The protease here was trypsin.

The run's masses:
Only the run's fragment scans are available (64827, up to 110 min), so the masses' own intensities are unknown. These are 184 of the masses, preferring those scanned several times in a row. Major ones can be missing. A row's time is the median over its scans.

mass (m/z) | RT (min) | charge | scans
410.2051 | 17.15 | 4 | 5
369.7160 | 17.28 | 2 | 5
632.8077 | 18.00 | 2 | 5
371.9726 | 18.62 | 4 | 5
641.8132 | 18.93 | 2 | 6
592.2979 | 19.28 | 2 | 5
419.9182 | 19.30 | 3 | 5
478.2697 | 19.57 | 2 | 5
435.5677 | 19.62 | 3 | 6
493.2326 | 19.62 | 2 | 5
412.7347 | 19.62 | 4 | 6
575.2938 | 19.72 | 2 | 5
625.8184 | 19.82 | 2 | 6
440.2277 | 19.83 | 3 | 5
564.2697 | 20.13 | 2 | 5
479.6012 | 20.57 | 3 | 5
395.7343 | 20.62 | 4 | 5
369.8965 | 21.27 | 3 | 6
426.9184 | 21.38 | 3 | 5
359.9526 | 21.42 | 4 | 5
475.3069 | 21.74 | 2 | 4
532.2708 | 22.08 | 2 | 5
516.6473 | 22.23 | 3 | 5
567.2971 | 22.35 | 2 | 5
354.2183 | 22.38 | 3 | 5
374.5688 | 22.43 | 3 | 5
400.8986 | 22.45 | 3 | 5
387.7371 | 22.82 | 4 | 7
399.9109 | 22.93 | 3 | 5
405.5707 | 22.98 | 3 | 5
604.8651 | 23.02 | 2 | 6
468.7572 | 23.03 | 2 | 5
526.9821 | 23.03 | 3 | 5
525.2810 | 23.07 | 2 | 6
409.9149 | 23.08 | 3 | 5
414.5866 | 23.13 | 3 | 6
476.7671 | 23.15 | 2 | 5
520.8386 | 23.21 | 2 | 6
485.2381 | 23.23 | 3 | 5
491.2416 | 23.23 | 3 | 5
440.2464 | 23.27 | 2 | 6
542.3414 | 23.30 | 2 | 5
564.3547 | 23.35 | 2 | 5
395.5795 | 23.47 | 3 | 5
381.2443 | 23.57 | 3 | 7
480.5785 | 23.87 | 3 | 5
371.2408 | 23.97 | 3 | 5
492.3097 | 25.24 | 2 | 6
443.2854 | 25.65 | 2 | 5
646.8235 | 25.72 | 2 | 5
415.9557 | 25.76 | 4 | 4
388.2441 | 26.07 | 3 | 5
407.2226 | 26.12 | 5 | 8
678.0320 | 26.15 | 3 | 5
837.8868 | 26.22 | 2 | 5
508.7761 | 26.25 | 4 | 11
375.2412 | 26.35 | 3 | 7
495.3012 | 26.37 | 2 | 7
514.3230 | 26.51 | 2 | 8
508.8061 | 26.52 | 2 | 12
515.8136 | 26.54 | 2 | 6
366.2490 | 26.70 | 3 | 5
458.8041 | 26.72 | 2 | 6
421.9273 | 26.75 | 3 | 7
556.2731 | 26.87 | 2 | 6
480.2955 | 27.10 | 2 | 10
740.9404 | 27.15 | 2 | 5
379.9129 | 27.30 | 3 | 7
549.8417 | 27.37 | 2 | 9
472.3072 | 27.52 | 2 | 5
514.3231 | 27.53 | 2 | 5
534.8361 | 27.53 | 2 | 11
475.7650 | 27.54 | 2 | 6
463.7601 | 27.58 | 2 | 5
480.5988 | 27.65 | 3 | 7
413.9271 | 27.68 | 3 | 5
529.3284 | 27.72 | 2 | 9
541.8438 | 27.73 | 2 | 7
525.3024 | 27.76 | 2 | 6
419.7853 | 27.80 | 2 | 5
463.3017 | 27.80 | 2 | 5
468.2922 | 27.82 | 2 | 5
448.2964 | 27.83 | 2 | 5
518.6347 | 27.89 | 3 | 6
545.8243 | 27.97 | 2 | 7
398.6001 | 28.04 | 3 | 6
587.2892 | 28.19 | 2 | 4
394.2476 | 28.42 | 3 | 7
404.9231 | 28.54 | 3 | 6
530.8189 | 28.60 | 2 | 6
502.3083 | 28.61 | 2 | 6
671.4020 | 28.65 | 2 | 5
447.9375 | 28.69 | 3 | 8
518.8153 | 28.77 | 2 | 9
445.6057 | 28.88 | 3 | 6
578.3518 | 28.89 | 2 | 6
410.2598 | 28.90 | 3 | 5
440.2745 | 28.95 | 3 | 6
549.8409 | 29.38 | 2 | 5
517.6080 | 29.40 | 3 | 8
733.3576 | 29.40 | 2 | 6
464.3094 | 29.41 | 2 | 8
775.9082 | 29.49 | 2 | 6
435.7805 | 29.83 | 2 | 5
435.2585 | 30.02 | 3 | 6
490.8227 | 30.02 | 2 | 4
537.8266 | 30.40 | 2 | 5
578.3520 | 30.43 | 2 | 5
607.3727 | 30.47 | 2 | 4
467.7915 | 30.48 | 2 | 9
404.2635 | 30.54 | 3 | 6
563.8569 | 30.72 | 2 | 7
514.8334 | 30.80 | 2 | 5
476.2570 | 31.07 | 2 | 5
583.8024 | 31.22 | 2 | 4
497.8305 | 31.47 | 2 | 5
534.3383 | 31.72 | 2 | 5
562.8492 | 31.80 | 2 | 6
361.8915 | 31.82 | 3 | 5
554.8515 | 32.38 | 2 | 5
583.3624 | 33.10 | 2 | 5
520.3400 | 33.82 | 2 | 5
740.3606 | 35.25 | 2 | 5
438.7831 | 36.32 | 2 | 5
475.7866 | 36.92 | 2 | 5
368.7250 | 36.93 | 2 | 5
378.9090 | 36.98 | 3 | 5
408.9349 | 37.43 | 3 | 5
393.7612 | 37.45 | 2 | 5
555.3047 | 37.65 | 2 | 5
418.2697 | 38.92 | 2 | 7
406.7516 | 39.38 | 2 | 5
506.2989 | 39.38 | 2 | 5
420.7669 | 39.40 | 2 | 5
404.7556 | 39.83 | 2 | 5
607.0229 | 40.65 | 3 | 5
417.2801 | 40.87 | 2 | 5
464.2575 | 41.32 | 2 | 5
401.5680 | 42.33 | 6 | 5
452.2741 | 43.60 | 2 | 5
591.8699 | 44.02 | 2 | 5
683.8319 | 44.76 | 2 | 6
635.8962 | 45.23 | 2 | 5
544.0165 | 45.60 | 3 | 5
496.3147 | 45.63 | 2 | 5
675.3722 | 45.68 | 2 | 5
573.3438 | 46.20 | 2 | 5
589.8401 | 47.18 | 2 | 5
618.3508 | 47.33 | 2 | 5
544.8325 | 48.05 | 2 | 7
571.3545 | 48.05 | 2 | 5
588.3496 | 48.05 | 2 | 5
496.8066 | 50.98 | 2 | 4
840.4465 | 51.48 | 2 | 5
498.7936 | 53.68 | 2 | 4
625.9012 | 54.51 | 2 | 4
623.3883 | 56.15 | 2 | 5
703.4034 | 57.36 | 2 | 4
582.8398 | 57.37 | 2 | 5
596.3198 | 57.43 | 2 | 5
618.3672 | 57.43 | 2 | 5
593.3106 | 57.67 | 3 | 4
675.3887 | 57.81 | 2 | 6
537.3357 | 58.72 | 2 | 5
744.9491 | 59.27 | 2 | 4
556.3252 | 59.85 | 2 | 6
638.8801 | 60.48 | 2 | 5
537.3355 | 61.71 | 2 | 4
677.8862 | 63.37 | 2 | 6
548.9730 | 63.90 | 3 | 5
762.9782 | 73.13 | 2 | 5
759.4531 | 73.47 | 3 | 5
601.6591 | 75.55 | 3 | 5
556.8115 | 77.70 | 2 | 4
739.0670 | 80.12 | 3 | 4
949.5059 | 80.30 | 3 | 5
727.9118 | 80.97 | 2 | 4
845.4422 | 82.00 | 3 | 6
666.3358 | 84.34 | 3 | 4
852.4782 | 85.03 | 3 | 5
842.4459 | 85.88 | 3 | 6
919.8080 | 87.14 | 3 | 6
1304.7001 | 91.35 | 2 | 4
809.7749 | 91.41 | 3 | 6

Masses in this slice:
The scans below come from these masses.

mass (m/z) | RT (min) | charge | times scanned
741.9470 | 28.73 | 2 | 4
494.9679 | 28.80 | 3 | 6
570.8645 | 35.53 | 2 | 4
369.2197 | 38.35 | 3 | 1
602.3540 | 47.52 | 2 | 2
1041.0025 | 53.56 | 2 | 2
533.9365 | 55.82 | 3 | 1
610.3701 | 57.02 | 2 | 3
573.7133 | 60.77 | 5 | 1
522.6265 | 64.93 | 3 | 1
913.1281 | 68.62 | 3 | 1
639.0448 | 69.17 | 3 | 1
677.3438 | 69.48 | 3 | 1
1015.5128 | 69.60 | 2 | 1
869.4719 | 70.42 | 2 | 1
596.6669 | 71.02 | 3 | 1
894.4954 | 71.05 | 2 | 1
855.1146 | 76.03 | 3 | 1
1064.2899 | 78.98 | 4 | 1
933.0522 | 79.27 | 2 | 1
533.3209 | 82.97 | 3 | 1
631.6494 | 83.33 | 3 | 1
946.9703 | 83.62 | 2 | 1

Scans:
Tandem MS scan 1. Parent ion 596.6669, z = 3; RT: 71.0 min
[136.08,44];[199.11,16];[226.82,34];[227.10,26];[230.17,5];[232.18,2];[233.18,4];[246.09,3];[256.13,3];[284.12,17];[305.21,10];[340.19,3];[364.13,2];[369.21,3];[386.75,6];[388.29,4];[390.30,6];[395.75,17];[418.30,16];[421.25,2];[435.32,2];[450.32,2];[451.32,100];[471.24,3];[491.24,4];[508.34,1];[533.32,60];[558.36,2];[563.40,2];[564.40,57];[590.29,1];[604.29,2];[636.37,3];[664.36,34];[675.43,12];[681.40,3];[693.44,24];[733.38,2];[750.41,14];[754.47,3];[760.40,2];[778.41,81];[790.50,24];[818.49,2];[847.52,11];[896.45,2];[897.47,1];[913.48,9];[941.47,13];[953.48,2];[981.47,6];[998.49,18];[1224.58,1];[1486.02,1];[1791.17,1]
Fragment matches:
ion	m/z
imm. Y	136.08
int PE-CO	199.11
int PE	227.10
int MN	246.09
int GPE	284.12
whole tag	305.21
int PEI	340.19
y_4-H2O²⁺	386.75
a_1	390.30
y_4²⁺	395.75
b_1	418.30
y_1	451.32
b_2	533.32
y_2	564.40
a_3	636.37
b_3	664.36
y_3-H2O	675.43
y_3	693.44
a_4	750.41
b_4-H2O	760.40
b_4	778.41
y_4	790.50
y_5	847.52
a_5	913.48
b_5	941.47
b_6-NH3	981.47
b_6	998.49
b_8	1224.58
Leading candidate: (+304.21)-LDMNYGPEIK(+304.21) (confident, 99%)

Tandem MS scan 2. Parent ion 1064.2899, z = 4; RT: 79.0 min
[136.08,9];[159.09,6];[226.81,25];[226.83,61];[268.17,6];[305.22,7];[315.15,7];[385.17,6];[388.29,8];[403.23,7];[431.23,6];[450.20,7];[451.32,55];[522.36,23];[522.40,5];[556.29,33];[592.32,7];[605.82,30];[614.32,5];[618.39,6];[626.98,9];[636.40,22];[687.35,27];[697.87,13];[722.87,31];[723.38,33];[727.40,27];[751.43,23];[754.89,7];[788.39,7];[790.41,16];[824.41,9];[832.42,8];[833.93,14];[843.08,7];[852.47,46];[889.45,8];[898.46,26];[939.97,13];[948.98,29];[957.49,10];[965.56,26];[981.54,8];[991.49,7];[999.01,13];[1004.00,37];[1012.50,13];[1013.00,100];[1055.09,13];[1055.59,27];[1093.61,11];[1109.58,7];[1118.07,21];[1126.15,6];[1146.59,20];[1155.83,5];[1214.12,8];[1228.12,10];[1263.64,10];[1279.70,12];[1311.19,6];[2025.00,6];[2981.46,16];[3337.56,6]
Fragment matches:
ion	m/z
imm. Y	136.08
imm. W	159.09
int PLG	268.17
whole tag	305.22
int WQ	315.15
int PLGY	431.23
y_1	451.32
y_2	522.36
y_3-H2O	618.39
y_3	636.40
b_6²⁺	697.87
y_4	751.43
b_7²⁺	754.89
b_8²⁺	790.41
b_9²⁺	833.93
y_5	852.47
b_10-H2O²⁺	889.45
b_10²⁺	898.46
b_11-H2O²⁺	939.97
b_11²⁺	948.98
y_6	965.56
b_12-H2O²⁺	1004.00
b_12²⁺	1013.00
y_7	1093.61
b_14²⁺	1118.07
b_15²⁺	1146.59
b_16²⁺	1228.12
b_17²⁺	1263.64
b_12	2025.00
Leading candidate: (+304.21)-YDK(+304.21)YTDNASETQPLGYASGAYAWQLTDNAK(+304.21) (confident, 99%)

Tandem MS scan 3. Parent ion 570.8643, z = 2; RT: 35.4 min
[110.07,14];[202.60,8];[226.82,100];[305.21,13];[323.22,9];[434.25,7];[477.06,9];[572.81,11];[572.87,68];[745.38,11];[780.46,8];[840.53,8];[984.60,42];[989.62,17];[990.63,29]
Fragment matches: -
Leading candidate: no confident match

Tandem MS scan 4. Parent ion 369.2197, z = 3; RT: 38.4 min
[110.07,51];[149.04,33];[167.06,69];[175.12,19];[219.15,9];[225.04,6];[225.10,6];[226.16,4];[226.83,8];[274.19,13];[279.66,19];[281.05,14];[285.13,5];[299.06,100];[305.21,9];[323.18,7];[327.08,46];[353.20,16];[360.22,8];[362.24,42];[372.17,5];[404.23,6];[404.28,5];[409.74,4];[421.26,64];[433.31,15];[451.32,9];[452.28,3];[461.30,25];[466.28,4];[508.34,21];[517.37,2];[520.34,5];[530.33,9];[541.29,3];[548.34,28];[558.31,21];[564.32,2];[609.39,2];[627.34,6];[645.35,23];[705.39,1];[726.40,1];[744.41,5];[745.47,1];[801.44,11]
Fragment matches:
ion	m/z
imm. H	110.07
y_1	175.12
int SH	225.10
y_2	274.19
y_4²⁺	279.66
int HF	285.13
whole tag	305.21
y_5²⁺	323.18
b_1	362.24
int SHF	372.17
y_3-NH3	404.23
y_3	421.26
a_2	433.31
b_2	461.30
a_3	520.34
b_3-H2O	530.33
y_4-NH3	541.29
b_3	548.34
y_4	558.31
y_5-H2O	627.34
y_5	645.35
y_6-H2O	726.40
y_6	744.41
Leading candidate: (+304.21)-GVSHFVR (confident, 99%)

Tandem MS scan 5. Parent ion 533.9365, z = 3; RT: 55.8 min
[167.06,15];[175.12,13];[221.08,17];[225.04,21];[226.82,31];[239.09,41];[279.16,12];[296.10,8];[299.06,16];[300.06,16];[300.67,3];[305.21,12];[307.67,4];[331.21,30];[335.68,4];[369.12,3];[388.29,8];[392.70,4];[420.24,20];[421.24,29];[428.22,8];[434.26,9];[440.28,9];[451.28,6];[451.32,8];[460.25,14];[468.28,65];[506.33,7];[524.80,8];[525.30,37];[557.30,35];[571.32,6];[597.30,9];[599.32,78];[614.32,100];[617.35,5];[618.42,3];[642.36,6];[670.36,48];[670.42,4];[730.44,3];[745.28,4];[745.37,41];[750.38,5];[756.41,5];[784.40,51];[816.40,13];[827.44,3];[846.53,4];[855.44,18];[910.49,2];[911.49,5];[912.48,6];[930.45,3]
Fragment matches:
ion	m/z
y_1	175.12
y_5²⁺	279.16
whole tag	305.21
y_6²⁺	307.67
y_3	331.21
a_1	440.28
y_4	460.25
b_1	468.28
y_5	557.30
a_2	571.32
y_6-NH3	597.30
b_2	599.32
y_6	614.32
a_3	642.36
b_3	670.36
y_7	745.37
b_4	784.40
y_8	816.40
a_5	827.44
b_5	855.44
y_9	930.45
Leading candidate: (+304.21)-YMANAMGPEGVR (confident, 99%)

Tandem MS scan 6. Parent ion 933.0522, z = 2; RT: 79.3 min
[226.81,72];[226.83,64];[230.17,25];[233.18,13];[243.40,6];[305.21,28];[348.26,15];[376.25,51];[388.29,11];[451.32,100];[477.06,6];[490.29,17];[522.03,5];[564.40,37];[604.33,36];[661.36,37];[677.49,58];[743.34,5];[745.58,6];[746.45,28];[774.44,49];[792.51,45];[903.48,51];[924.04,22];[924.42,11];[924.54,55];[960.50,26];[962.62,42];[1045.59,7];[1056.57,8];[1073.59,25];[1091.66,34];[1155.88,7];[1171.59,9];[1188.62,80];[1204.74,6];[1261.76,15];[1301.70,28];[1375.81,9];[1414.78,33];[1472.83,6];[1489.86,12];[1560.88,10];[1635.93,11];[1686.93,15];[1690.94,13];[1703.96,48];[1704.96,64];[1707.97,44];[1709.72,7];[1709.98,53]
Fragment matches:
ion	m/z
whole tag	305.21
a_1	348.26
b_1	376.25
y_1	451.32
b_2	490.29
y_2	564.40
b_3	604.33
b_4	661.36
y_3	677.49
a_5	746.45
b_5	774.44
y_4	792.51
b_6	903.48
prec-H2O²⁺	924.04
prec-NH3²⁺	924.54
b_7	960.50
y_6	962.62
a_8	1045.59
b_8-NH3	1056.57
b_8	1073.59
y_7	1091.66
b_9-NH3	1171.59
b_9	1188.62
y_8	1204.74
y_9	1261.76
b_10	1301.70
y_10	1375.81
b_11	1414.78
y_11-NH3	1472.83
Leading candidate: (+304.21)-ANNGIEGIDLLK(+304.21) (confident, 99%)

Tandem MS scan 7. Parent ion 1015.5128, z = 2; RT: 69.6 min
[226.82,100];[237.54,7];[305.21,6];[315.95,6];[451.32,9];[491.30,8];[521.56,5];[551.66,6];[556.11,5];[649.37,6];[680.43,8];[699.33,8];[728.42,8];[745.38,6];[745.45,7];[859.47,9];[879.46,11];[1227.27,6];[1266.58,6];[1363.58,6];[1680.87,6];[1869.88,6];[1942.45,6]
Fragment matches:
ion	m/z
whole tag	305.21
y_1	451.32
b_1	491.30
y_3	728.42
y_4	859.47
b_5	879.46
y_7	1266.58
Leading candidate: (+304.21)-WTATDYEMNYK(+304.21) (confident, 99%)

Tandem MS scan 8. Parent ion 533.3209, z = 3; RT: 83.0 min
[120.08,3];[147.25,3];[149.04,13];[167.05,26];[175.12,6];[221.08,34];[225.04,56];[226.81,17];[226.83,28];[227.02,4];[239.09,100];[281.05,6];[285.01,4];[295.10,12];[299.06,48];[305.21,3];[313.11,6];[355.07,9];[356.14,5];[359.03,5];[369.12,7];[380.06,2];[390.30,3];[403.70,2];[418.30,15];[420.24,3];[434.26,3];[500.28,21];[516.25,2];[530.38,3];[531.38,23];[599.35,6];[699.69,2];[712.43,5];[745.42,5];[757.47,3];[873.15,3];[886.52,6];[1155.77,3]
Fragment matches:
ion	m/z
y_1	175.12
whole tag	305.21
a_1	390.30
b_1	418.30
y_4	500.28
b_2	531.38
y_5	599.35
y_6	712.43
b_4	757.47
b_5	886.52
Leading candidate: (+304.21)-LIPEELVPVQ(+0.98)R (probable, 95%)

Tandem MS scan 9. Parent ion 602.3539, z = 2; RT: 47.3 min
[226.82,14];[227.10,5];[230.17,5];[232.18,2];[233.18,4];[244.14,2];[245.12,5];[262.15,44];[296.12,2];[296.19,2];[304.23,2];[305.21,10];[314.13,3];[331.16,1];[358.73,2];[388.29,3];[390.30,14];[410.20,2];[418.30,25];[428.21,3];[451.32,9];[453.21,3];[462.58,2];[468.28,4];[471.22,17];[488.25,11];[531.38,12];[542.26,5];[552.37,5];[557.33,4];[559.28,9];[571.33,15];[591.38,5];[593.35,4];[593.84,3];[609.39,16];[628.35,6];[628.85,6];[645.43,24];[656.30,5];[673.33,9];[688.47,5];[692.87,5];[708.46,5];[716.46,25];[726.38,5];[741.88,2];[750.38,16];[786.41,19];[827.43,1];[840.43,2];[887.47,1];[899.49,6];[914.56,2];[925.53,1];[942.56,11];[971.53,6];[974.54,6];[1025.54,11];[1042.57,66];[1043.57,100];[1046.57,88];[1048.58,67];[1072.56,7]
Fragment matches:
ion	m/z
y_2-H2O	244.14
y_2-NH3	245.12
y_2	262.15
int PES-H2O	296.12
whole tag	305.21
int PES	314.13
a_1	390.30
b_1	418.30
y_4-NH3	471.22
y_4	488.25
b_2	531.38
y_5-NH3	542.26
y_5	559.28
prec-H2O²⁺	593.35
prec-NH3²⁺	593.84
b_3	645.43
y_6-NH3	656.30
y_6	673.33
a_4	688.47
b_4	716.46
y_7	786.41
a_6	914.56
b_6-NH3	925.53
b_6	942.56
Leading candidate: (+304.21)-IINAPESR (confident, 99%)

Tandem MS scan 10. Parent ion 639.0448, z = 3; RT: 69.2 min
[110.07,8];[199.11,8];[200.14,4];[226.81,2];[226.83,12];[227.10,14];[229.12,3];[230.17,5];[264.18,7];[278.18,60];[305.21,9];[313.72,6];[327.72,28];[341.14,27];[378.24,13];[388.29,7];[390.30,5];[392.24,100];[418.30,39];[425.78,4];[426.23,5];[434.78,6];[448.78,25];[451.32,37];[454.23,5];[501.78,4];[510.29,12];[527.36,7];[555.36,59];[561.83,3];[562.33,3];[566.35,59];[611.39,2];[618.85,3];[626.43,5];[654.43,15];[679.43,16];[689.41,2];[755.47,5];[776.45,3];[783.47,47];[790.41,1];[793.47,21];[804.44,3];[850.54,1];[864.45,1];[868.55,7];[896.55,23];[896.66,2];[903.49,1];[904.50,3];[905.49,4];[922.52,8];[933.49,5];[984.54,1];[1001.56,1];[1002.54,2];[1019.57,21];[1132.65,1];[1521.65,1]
Fragment matches:
ion	m/z
imm. H	110.07
int PE-CO	199.11
int PE	227.10
int VE	229.12
b_2²⁺	278.18
whole tag	305.21
b_3²⁺	327.72
int PEN	341.14
a_1	390.30
b_4²⁺	392.24
b_1	418.30
b_5²⁺	448.78
y_1	451.32
int LPEN	454.23
y_6-NH3²⁺	501.78
y_6²⁺	510.29
a_2	527.36
b_2	555.36
b_7²⁺	561.83
b_7²⁺ 13C	562.33
y_2	566.35
b_8²⁺	618.85
a_3	626.43
b_3	654.43
y_3	679.43
a_4	755.47
y_4-NH3	776.45
b_4	783.47
y_4	793.47
a_5	868.55
b_5	896.55
y_5-H2O	904.50
y_5-NH3	905.49
y_5	922.52
y_6-H2O	1001.56
y_6-NH3	1002.54
y_6	1019.57
y_7	1132.65
Leading candidate: (+304.21)-LHVELPENIDK(+304.21) (confident, 99%)

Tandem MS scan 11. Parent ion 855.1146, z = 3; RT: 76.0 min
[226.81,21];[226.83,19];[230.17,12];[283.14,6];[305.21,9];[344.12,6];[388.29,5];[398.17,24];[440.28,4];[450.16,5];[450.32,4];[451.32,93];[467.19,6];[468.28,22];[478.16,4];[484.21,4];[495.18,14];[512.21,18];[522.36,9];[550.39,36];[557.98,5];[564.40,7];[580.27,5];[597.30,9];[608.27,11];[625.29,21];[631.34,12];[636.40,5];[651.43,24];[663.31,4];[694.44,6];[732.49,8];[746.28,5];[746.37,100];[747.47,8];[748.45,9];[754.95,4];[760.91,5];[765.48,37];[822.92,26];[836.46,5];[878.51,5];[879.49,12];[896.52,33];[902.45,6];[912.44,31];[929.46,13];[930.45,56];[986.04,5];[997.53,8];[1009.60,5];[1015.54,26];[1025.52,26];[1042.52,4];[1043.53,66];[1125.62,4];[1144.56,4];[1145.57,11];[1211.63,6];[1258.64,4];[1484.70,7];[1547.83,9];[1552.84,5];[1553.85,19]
Fragment matches:
ion	m/z
int PAN	283.14
whole tag	305.21
int NDN	344.12
int PAND	398.17
a_1	440.28
y_1	451.32
b_1	468.28
int PANDN	512.21
y_2	550.39
int PANDNL	625.29
b_2	631.34
y_3	651.43
b_3	746.37
y_4-H2O	747.47
y_4-NH3	748.45
y_11²⁺	760.91
y_4	765.48
y_5-H2O	878.51
y_5-NH3	879.49
y_5	896.52
a_5	902.45
b_5-H2O	912.44
b_5	930.45
y_6	1009.60
a_6	1015.54
b_6-H2O	1025.52
b_6	1043.53
b_8	1211.63
Leading candidate: (+304.21)-YYDPSIPANDNLMNTVK(+304.21) (confident, 99%)

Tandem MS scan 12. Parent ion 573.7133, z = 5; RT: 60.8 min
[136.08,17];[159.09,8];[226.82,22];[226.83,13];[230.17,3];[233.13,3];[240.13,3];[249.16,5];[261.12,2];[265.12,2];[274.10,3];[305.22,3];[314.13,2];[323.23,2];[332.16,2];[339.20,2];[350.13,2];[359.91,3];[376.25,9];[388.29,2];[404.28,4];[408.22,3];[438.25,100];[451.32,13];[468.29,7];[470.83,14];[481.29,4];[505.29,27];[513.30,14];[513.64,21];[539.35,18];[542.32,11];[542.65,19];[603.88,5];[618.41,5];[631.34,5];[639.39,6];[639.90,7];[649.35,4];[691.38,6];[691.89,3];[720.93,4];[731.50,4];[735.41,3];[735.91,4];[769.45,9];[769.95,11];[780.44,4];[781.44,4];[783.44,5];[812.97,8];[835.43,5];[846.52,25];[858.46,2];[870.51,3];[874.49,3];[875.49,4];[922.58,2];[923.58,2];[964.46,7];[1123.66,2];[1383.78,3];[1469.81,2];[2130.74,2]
Fragment matches:
ion	m/z
imm. Y	136.08
imm. W	159.09
int SGE	274.10
whole tag	305.22
int PYA	332.16
int GEY	350.13
y_4³⁺	359.91
b_1	376.25
y_1	451.32
y_3²⁺	470.83
b_2	505.29
y_8³⁺	513.30
y_8³⁺ 13C	513.64
y_4²⁺	539.35
y_9³⁺	542.32
y_9³⁺ 13C	542.65
y_5²⁺	603.88
y_6²⁺	639.39
y_6²⁺ 13C	639.90
b_3	691.38
y_7²⁺	720.93
y_8²⁺	769.45
y_8²⁺ 13C	769.95
y_9²⁺	812.97
b_5	835.43
b_6	964.46
Leading candidate: (+304.21)-AEWSGEYISPYAEHGK(+304.21)K(+304.21) (confident, 99%)

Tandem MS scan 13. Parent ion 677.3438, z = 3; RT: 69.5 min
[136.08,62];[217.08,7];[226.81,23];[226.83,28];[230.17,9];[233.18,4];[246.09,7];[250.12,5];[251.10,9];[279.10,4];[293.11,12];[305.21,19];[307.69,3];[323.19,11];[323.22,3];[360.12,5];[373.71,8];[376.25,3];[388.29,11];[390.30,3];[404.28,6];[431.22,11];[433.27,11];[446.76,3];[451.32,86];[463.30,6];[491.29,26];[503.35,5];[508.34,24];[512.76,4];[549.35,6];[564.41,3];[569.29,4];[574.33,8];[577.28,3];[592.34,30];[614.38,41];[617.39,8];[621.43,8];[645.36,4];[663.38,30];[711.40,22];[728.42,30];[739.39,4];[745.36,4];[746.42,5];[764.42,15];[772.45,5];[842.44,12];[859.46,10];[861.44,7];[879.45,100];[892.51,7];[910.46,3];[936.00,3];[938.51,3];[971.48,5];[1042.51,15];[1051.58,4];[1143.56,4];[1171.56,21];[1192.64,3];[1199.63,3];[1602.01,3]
The same neutral mass as scan 7, at another charge and at about the same time. The peaks in common include that scan's b_1, b_5, y_1, y_3 and y_4.
Fragment matches:
ion	m/z
imm. Y	136.08
int TD	217.08
int MN	246.09
int DY-CO	251.10
int DY	279.10
int YE	293.11
whole tag	305.21
y_2²⁺	307.69
y_1	451.32
a_1	463.30
b_1	491.29
b_2-H2O	574.33
b_2	592.34
y_2	614.38
b_3-H2O	645.36
b_3	663.38
y_3-NH3	711.40
y_3	728.42
b_4-H2O	746.42
b_4	764.42
y_4-NH3	842.44
y_4	859.46
b_5-H2O	861.44
b_5	879.45
y_5-NH3	971.48
b_6	1042.51
a_7	1143.56
b_7	1171.56
Leading candidate: (+304.21)-WTATDYEMNYK(+304.21) (confident, 99%)

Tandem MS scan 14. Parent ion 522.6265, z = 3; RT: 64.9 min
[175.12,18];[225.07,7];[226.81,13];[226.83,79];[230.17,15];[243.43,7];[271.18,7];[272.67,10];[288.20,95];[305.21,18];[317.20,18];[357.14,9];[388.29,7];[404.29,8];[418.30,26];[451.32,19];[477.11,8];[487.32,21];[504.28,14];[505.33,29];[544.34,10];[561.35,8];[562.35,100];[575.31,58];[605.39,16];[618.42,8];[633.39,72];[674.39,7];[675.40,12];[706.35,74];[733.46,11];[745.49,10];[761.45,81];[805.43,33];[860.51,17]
Fragment matches:
ion	m/z
y_1	175.12
y_2-NH3	271.18
y_2	288.20
whole tag	305.21
b_1	418.30
b_2-H2O	487.32
y_4	504.28
b_2	505.33
b_3-H2O	544.34
b_3	562.35
y_5	575.31
a_4	605.39
b_4	633.39
y_6	706.35
a_5	733.46
b_5	761.45
y_7	805.43
b_6	860.51
Leading candidate: (+304.21)-LSGAQVMATDLR (confident, 99%)

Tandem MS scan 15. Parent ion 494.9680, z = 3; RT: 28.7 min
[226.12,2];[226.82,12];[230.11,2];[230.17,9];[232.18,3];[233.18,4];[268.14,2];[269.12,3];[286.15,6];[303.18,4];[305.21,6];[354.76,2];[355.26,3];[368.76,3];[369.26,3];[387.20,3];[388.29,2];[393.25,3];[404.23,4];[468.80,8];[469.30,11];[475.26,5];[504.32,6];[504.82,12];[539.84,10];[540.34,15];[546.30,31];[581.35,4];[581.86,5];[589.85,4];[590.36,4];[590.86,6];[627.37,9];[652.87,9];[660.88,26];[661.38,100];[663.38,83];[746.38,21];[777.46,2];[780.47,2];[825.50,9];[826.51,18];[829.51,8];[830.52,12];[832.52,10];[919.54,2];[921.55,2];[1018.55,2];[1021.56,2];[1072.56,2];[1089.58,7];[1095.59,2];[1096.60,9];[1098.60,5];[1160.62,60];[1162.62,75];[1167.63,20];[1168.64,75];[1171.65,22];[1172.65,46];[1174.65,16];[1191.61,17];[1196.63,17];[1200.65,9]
Fragment matches:
ion	m/z
y_2-NH3	286.15
y_2	303.18
whole tag	305.21
b_1²⁺	369.26
y_3-NH3	387.20
y_3	404.23
b_3²⁺	469.30
y_4	475.26
b_4²⁺	504.82
b_5²⁺	540.34
y_5	546.30
b_6-H2O²⁺	581.86
b_6²⁺	590.86
y_7	746.38
Leading candidate: (+304.21)-K(+304.21)AEAATQR (probable, 90%)

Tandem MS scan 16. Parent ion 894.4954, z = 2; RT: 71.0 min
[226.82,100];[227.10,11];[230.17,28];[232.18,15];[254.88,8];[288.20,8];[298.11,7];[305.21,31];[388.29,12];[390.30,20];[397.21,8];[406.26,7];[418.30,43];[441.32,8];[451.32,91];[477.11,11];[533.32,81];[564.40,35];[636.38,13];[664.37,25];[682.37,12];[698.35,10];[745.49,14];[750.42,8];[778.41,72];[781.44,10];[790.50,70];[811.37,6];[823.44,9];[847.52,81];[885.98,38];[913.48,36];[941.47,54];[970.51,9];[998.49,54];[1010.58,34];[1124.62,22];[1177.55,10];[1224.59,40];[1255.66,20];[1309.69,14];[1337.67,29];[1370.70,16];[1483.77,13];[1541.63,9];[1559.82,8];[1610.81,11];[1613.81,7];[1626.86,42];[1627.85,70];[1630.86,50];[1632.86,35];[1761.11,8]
Same neutral mass as scan 1, in a different charge state and at about the same time. The peaks in common include scan 1's b_4, b_5, b_6, b_8, y_1, y_2, y_4 and y_5.
Fragment matches:
ion	m/z
int PE	227.10
whole tag	305.21
a_1	390.30
int GPEI	397.21
b_1	418.30
y_1	451.32
b_2	533.32
y_2	564.40
a_3	636.38
b_3	664.37
a_4	750.42
b_4	778.41
y_4	790.50
y_5	847.52
prec-NH3²⁺	885.98
a_5	913.48
b_5	941.47
b_6	998.49
y_6	1010.58
y_7	1124.62
b_8	1224.59
y_8	1255.66
b_9	1337.67
y_9	1370.70
Leading candidate: (+304.21)-LDMNYGPEIK(+304.21) (confident, 99%)

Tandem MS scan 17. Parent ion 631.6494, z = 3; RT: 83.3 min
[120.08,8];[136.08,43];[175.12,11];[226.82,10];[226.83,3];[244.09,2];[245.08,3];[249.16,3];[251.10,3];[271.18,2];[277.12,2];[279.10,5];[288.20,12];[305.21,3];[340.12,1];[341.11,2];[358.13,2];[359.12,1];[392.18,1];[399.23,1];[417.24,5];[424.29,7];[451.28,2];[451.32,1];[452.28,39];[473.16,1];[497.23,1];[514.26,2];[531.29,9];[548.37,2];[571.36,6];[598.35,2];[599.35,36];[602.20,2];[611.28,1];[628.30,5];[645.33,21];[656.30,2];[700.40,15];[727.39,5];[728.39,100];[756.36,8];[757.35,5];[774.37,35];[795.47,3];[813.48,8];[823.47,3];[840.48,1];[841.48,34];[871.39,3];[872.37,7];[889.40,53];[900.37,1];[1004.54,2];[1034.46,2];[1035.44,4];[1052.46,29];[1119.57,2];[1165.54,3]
Fragment matches:
ion	m/z
imm. F	120.08
imm. Y	136.08
y_1	175.12
int EN	244.09
int DE	245.08
int YD-CO	251.10
y_2-NH3	271.18
int FE	277.12
int YD	279.10
y_2	288.20
whole tag	305.21
int ENN-H2O	340.12
int DEN-H2O	341.11
int ENN	358.13
int DEN	359.12
int LYD	392.18
y_3-H2O	399.23
y_3	417.24
a_1	424.29
b_1	452.28
int DENN	473.16
y_4-NH3	514.26
y_4	531.29
a_2	571.36
b_2	599.35
y_5-NH3	628.30
y_5	645.33
a_3	700.40
b_3	728.39
y_6-H2O	756.36
y_6-NH3	757.35
y_6	774.37
a_4	813.48
b_4-H2O	823.47
b_4	841.48
y_7-H2O	871.39
y_7-NH3	872.37
y_7	889.40
b_5	1004.54
y_8-H2O	1034.46
y_8-NH3	1035.44
y_8	1052.46
b_6	1119.57
y_9	1165.54
Leading candidate: (+304.21)-FFELYDENNELR (confident, 99%)

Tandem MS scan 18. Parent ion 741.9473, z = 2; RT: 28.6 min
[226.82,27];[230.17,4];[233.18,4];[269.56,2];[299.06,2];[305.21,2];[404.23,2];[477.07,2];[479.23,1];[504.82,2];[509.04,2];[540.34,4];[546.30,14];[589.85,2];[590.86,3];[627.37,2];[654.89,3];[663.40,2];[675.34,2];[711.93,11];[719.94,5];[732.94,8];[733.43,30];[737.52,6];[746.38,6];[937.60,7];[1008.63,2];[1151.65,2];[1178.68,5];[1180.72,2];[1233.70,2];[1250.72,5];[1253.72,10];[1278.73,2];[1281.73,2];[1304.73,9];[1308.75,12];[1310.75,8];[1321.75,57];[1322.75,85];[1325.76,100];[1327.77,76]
The same neutral mass as scan 15, at another charge and at about the same time. The peaks in common include scan 15's b_4²⁺, b_5²⁺, b_6²⁺, y_3, y_5 and y_7.
Fragment matches:
ion	m/z
whole tag	305.21
y_3	404.23
b_4²⁺	504.82
b_5²⁺	540.34
y_5	546.30
b_6²⁺	590.86
b_7²⁺	654.89
y_6	675.34
prec-H2O²⁺	732.94
prec-NH3²⁺	733.43
b_1	737.52
y_7	746.38
b_3	937.60
b_4	1008.63
b_6	1180.72
Leading candidate: (+304.21)-K(+304.21)AEAATQR (confident, 99%)

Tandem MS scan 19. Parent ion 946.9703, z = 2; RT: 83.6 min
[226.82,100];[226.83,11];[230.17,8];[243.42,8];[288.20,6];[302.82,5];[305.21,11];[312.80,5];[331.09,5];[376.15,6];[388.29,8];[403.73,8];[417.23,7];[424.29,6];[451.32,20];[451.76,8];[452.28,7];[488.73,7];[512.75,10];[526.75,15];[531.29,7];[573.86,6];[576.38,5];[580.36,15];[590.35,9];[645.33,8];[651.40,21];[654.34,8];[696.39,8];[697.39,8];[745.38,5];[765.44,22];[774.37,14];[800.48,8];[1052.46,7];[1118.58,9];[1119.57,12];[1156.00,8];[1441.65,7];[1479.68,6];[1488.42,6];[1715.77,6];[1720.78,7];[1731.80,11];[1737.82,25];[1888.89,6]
The same neutral mass as scan 17, in a different charge state and at about the same time. The peaks in common include that scan's b_1, b_6, y_2, y_4, y_5, y_6 and y_8.
Fragment matches:
ion	m/z
y_2	288.20
whole tag	305.21
a_1	424.29
b_1	452.28
y_4	531.29
y_5	645.33
y_6	774.37
y_8	1052.46
b_6	1119.57
y_11	1441.65
Leading candidate: (+304.21)-FFELYDENNELR (probable, 90%)

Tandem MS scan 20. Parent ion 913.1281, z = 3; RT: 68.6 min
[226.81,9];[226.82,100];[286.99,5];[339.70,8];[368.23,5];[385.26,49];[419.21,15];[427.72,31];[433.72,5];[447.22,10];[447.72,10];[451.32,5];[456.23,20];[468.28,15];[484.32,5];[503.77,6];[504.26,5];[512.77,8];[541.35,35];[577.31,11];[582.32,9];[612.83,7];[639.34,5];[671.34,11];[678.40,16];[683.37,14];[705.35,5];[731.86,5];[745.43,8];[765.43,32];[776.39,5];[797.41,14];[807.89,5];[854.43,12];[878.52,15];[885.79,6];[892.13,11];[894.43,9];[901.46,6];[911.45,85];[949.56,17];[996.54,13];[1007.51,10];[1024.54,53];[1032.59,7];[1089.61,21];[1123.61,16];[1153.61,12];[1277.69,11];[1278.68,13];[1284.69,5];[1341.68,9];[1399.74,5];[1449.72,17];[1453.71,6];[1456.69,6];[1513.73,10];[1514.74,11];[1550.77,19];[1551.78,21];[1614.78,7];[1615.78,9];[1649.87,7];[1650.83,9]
Fragment matches:
ion	m/z
y_6²⁺	339.70
y_3-NH3	368.23
y_3	385.26
b_1	468.28
y_4	484.32
y_5	541.35
y_11²⁺	577.31
b_2	582.32
y_13-CH4SO²⁺	639.34
y_13²⁺	671.34
y_6	678.40
b_3	683.37
y_7	765.43
b_4	797.41
y_16²⁺	807.89
b_5	854.43
y_8	878.52
b_6-NH3	894.43
b_6	911.45
y_9	949.56
a_7	996.54
b_7-NH3	1007.51
b_7	1024.54
y_10-CH4SO	1032.59
y_11-CH4SO	1089.61
b_8	1123.61
y_11	1153.61
y_13	1341.68
y_15-CH4SO	1449.72
b_12	1453.71
y_14	1456.69
y_15	1513.73
y_15 13C	1514.74
y_16-CH4SO	1550.77
y_16-CH4SO 13C	1551.78
y_16	1614.78
y_16 13C	1615.78
Leading candidate: (+304.21)-YNTNGGIVTGDGMGM(+15.99)ALSHGVPLR (confident, 98%)

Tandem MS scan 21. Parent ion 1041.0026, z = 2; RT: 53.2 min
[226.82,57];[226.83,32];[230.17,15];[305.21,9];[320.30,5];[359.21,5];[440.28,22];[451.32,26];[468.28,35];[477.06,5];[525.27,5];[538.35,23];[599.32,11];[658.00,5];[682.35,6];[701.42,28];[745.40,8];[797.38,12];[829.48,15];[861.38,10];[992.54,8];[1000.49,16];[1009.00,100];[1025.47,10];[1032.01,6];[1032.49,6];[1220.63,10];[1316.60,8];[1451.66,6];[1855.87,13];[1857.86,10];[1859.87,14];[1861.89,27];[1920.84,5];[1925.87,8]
Fragment matches:
ion	m/z
whole tag	305.21
a_1	440.28
y_1	451.32
b_1	468.28
y_2	538.35
b_2	599.32
b_3-CH4SO	682.35
y_3	701.42
b_4-CH4SO	797.38
y_4	829.48
b_4	861.38
y_5	992.54
prec-CH4SO²⁺	1009.00
b_6-CH4SO	1025.47
prec-H2O²⁺	1032.01
prec-NH3²⁺	1032.49
y_7	1220.63
b_8-CH4SO	1316.60
Leading candidate: (+304.21)-YMM(+15.99)DNNYQYSK(+304.21) (probable, 95%)

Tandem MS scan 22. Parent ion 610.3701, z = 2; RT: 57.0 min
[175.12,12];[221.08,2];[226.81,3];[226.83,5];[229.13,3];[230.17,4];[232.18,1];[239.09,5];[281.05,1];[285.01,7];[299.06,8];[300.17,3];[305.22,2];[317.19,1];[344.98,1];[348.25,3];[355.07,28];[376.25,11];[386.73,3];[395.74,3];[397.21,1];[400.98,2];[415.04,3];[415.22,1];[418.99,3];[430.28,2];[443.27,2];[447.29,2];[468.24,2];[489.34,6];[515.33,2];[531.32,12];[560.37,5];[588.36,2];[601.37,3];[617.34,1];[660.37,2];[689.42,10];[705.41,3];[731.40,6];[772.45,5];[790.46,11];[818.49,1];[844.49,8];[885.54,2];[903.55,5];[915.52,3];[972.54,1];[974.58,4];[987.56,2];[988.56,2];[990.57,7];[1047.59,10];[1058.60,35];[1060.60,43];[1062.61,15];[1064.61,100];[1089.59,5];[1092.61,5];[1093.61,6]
Fragment matches:
ion	m/z
y_1	175.12
y_2-NH3	229.13
y_3-NH3	300.17
whole tag	305.22
y_3	317.19
a_1	348.25
b_1	376.25
int IAET	415.22
y_4	430.28
b_2	489.34
y_5	531.32
b_3	560.37
prec-H2O²⁺	601.37
y_6	660.37
b_4	689.42
y_7	731.40
b_5-H2O	772.45
b_5	790.46
y_8	844.49
b_6-H2O	885.54
b_6	903.55
b_7	974.58
Leading candidate: (+304.21)-AIAETLAAR (confident, 99%)

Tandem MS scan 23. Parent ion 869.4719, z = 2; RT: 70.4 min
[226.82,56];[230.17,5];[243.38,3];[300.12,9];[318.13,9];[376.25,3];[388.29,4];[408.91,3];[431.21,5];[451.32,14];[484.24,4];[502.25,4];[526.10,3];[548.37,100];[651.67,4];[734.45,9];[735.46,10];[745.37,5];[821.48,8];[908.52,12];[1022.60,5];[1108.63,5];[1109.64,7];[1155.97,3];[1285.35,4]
Fragment matches:
ion	m/z
b_3-H2O	300.12
b_3	318.13
b_4	431.21
y_1	451.32
b_5-H2O	484.24
b_5	502.25
y_2	548.37
y_3	734.45
y_4	821.48
y_5	908.52
y_7	1108.63
Leading candidate: TSELAQSLSSWPK(+304.21) (confident, 99%)

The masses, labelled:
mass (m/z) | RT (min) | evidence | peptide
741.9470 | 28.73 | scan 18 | (+304.21)-K(+304.21)AEAATQR
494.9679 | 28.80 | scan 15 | (+304.21)-K(+304.21)AEAATQR
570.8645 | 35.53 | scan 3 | not assigned
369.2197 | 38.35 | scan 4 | (+304.21)-GVSHFVR
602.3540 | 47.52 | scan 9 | (+304.21)-IINAPESR
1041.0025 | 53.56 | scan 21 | (+304.21)-YMM(+15.99)DNNYQYSK(+304.21)
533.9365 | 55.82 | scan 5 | (+304.21)-YMANAMGPEGVR
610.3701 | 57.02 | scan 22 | (+304.21)-AIAETLAAR
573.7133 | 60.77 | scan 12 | (+304.21)-AEWSGEYISPYAEHGK(+304.21)K(+304.21)
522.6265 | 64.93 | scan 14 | (+304.21)-LSGAQVMATDLR
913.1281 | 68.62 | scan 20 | (+304.21)-YNTNGGIVTGDGMGM(+15.99)ALSHGVPLR
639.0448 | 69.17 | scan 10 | (+304.21)-LHVELPENIDK(+304.21)
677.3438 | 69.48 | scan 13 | (+304.21)-WTATDYEMNYK(+304.21)
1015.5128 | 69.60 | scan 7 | (+304.21)-WTATDYEMNYK(+304.21)
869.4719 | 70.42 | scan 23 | TSELAQSLSSWPK(+304.21)
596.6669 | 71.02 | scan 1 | (+304.21)-LDMNYGPEIK(+304.21)
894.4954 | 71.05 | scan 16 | (+304.21)-LDMNYGPEIK(+304.21)
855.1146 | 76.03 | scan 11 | (+304.21)-YYDPSIPANDNLMNTVK(+304.21)
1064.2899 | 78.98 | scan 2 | (+304.21)-YDK(+304.21)YTDNASETQPLGYASGAYAWQLTDNAK(+304.21)
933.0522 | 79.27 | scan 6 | (+304.21)-ANNGIEGIDLLK(+304.21)
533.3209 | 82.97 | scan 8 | (+304.21)-LIPEELVPVQ(+0.98)R
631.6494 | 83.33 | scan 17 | (+304.21)-FFELYDENNELR
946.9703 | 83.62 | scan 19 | (+304.21)-FFELYDENNELR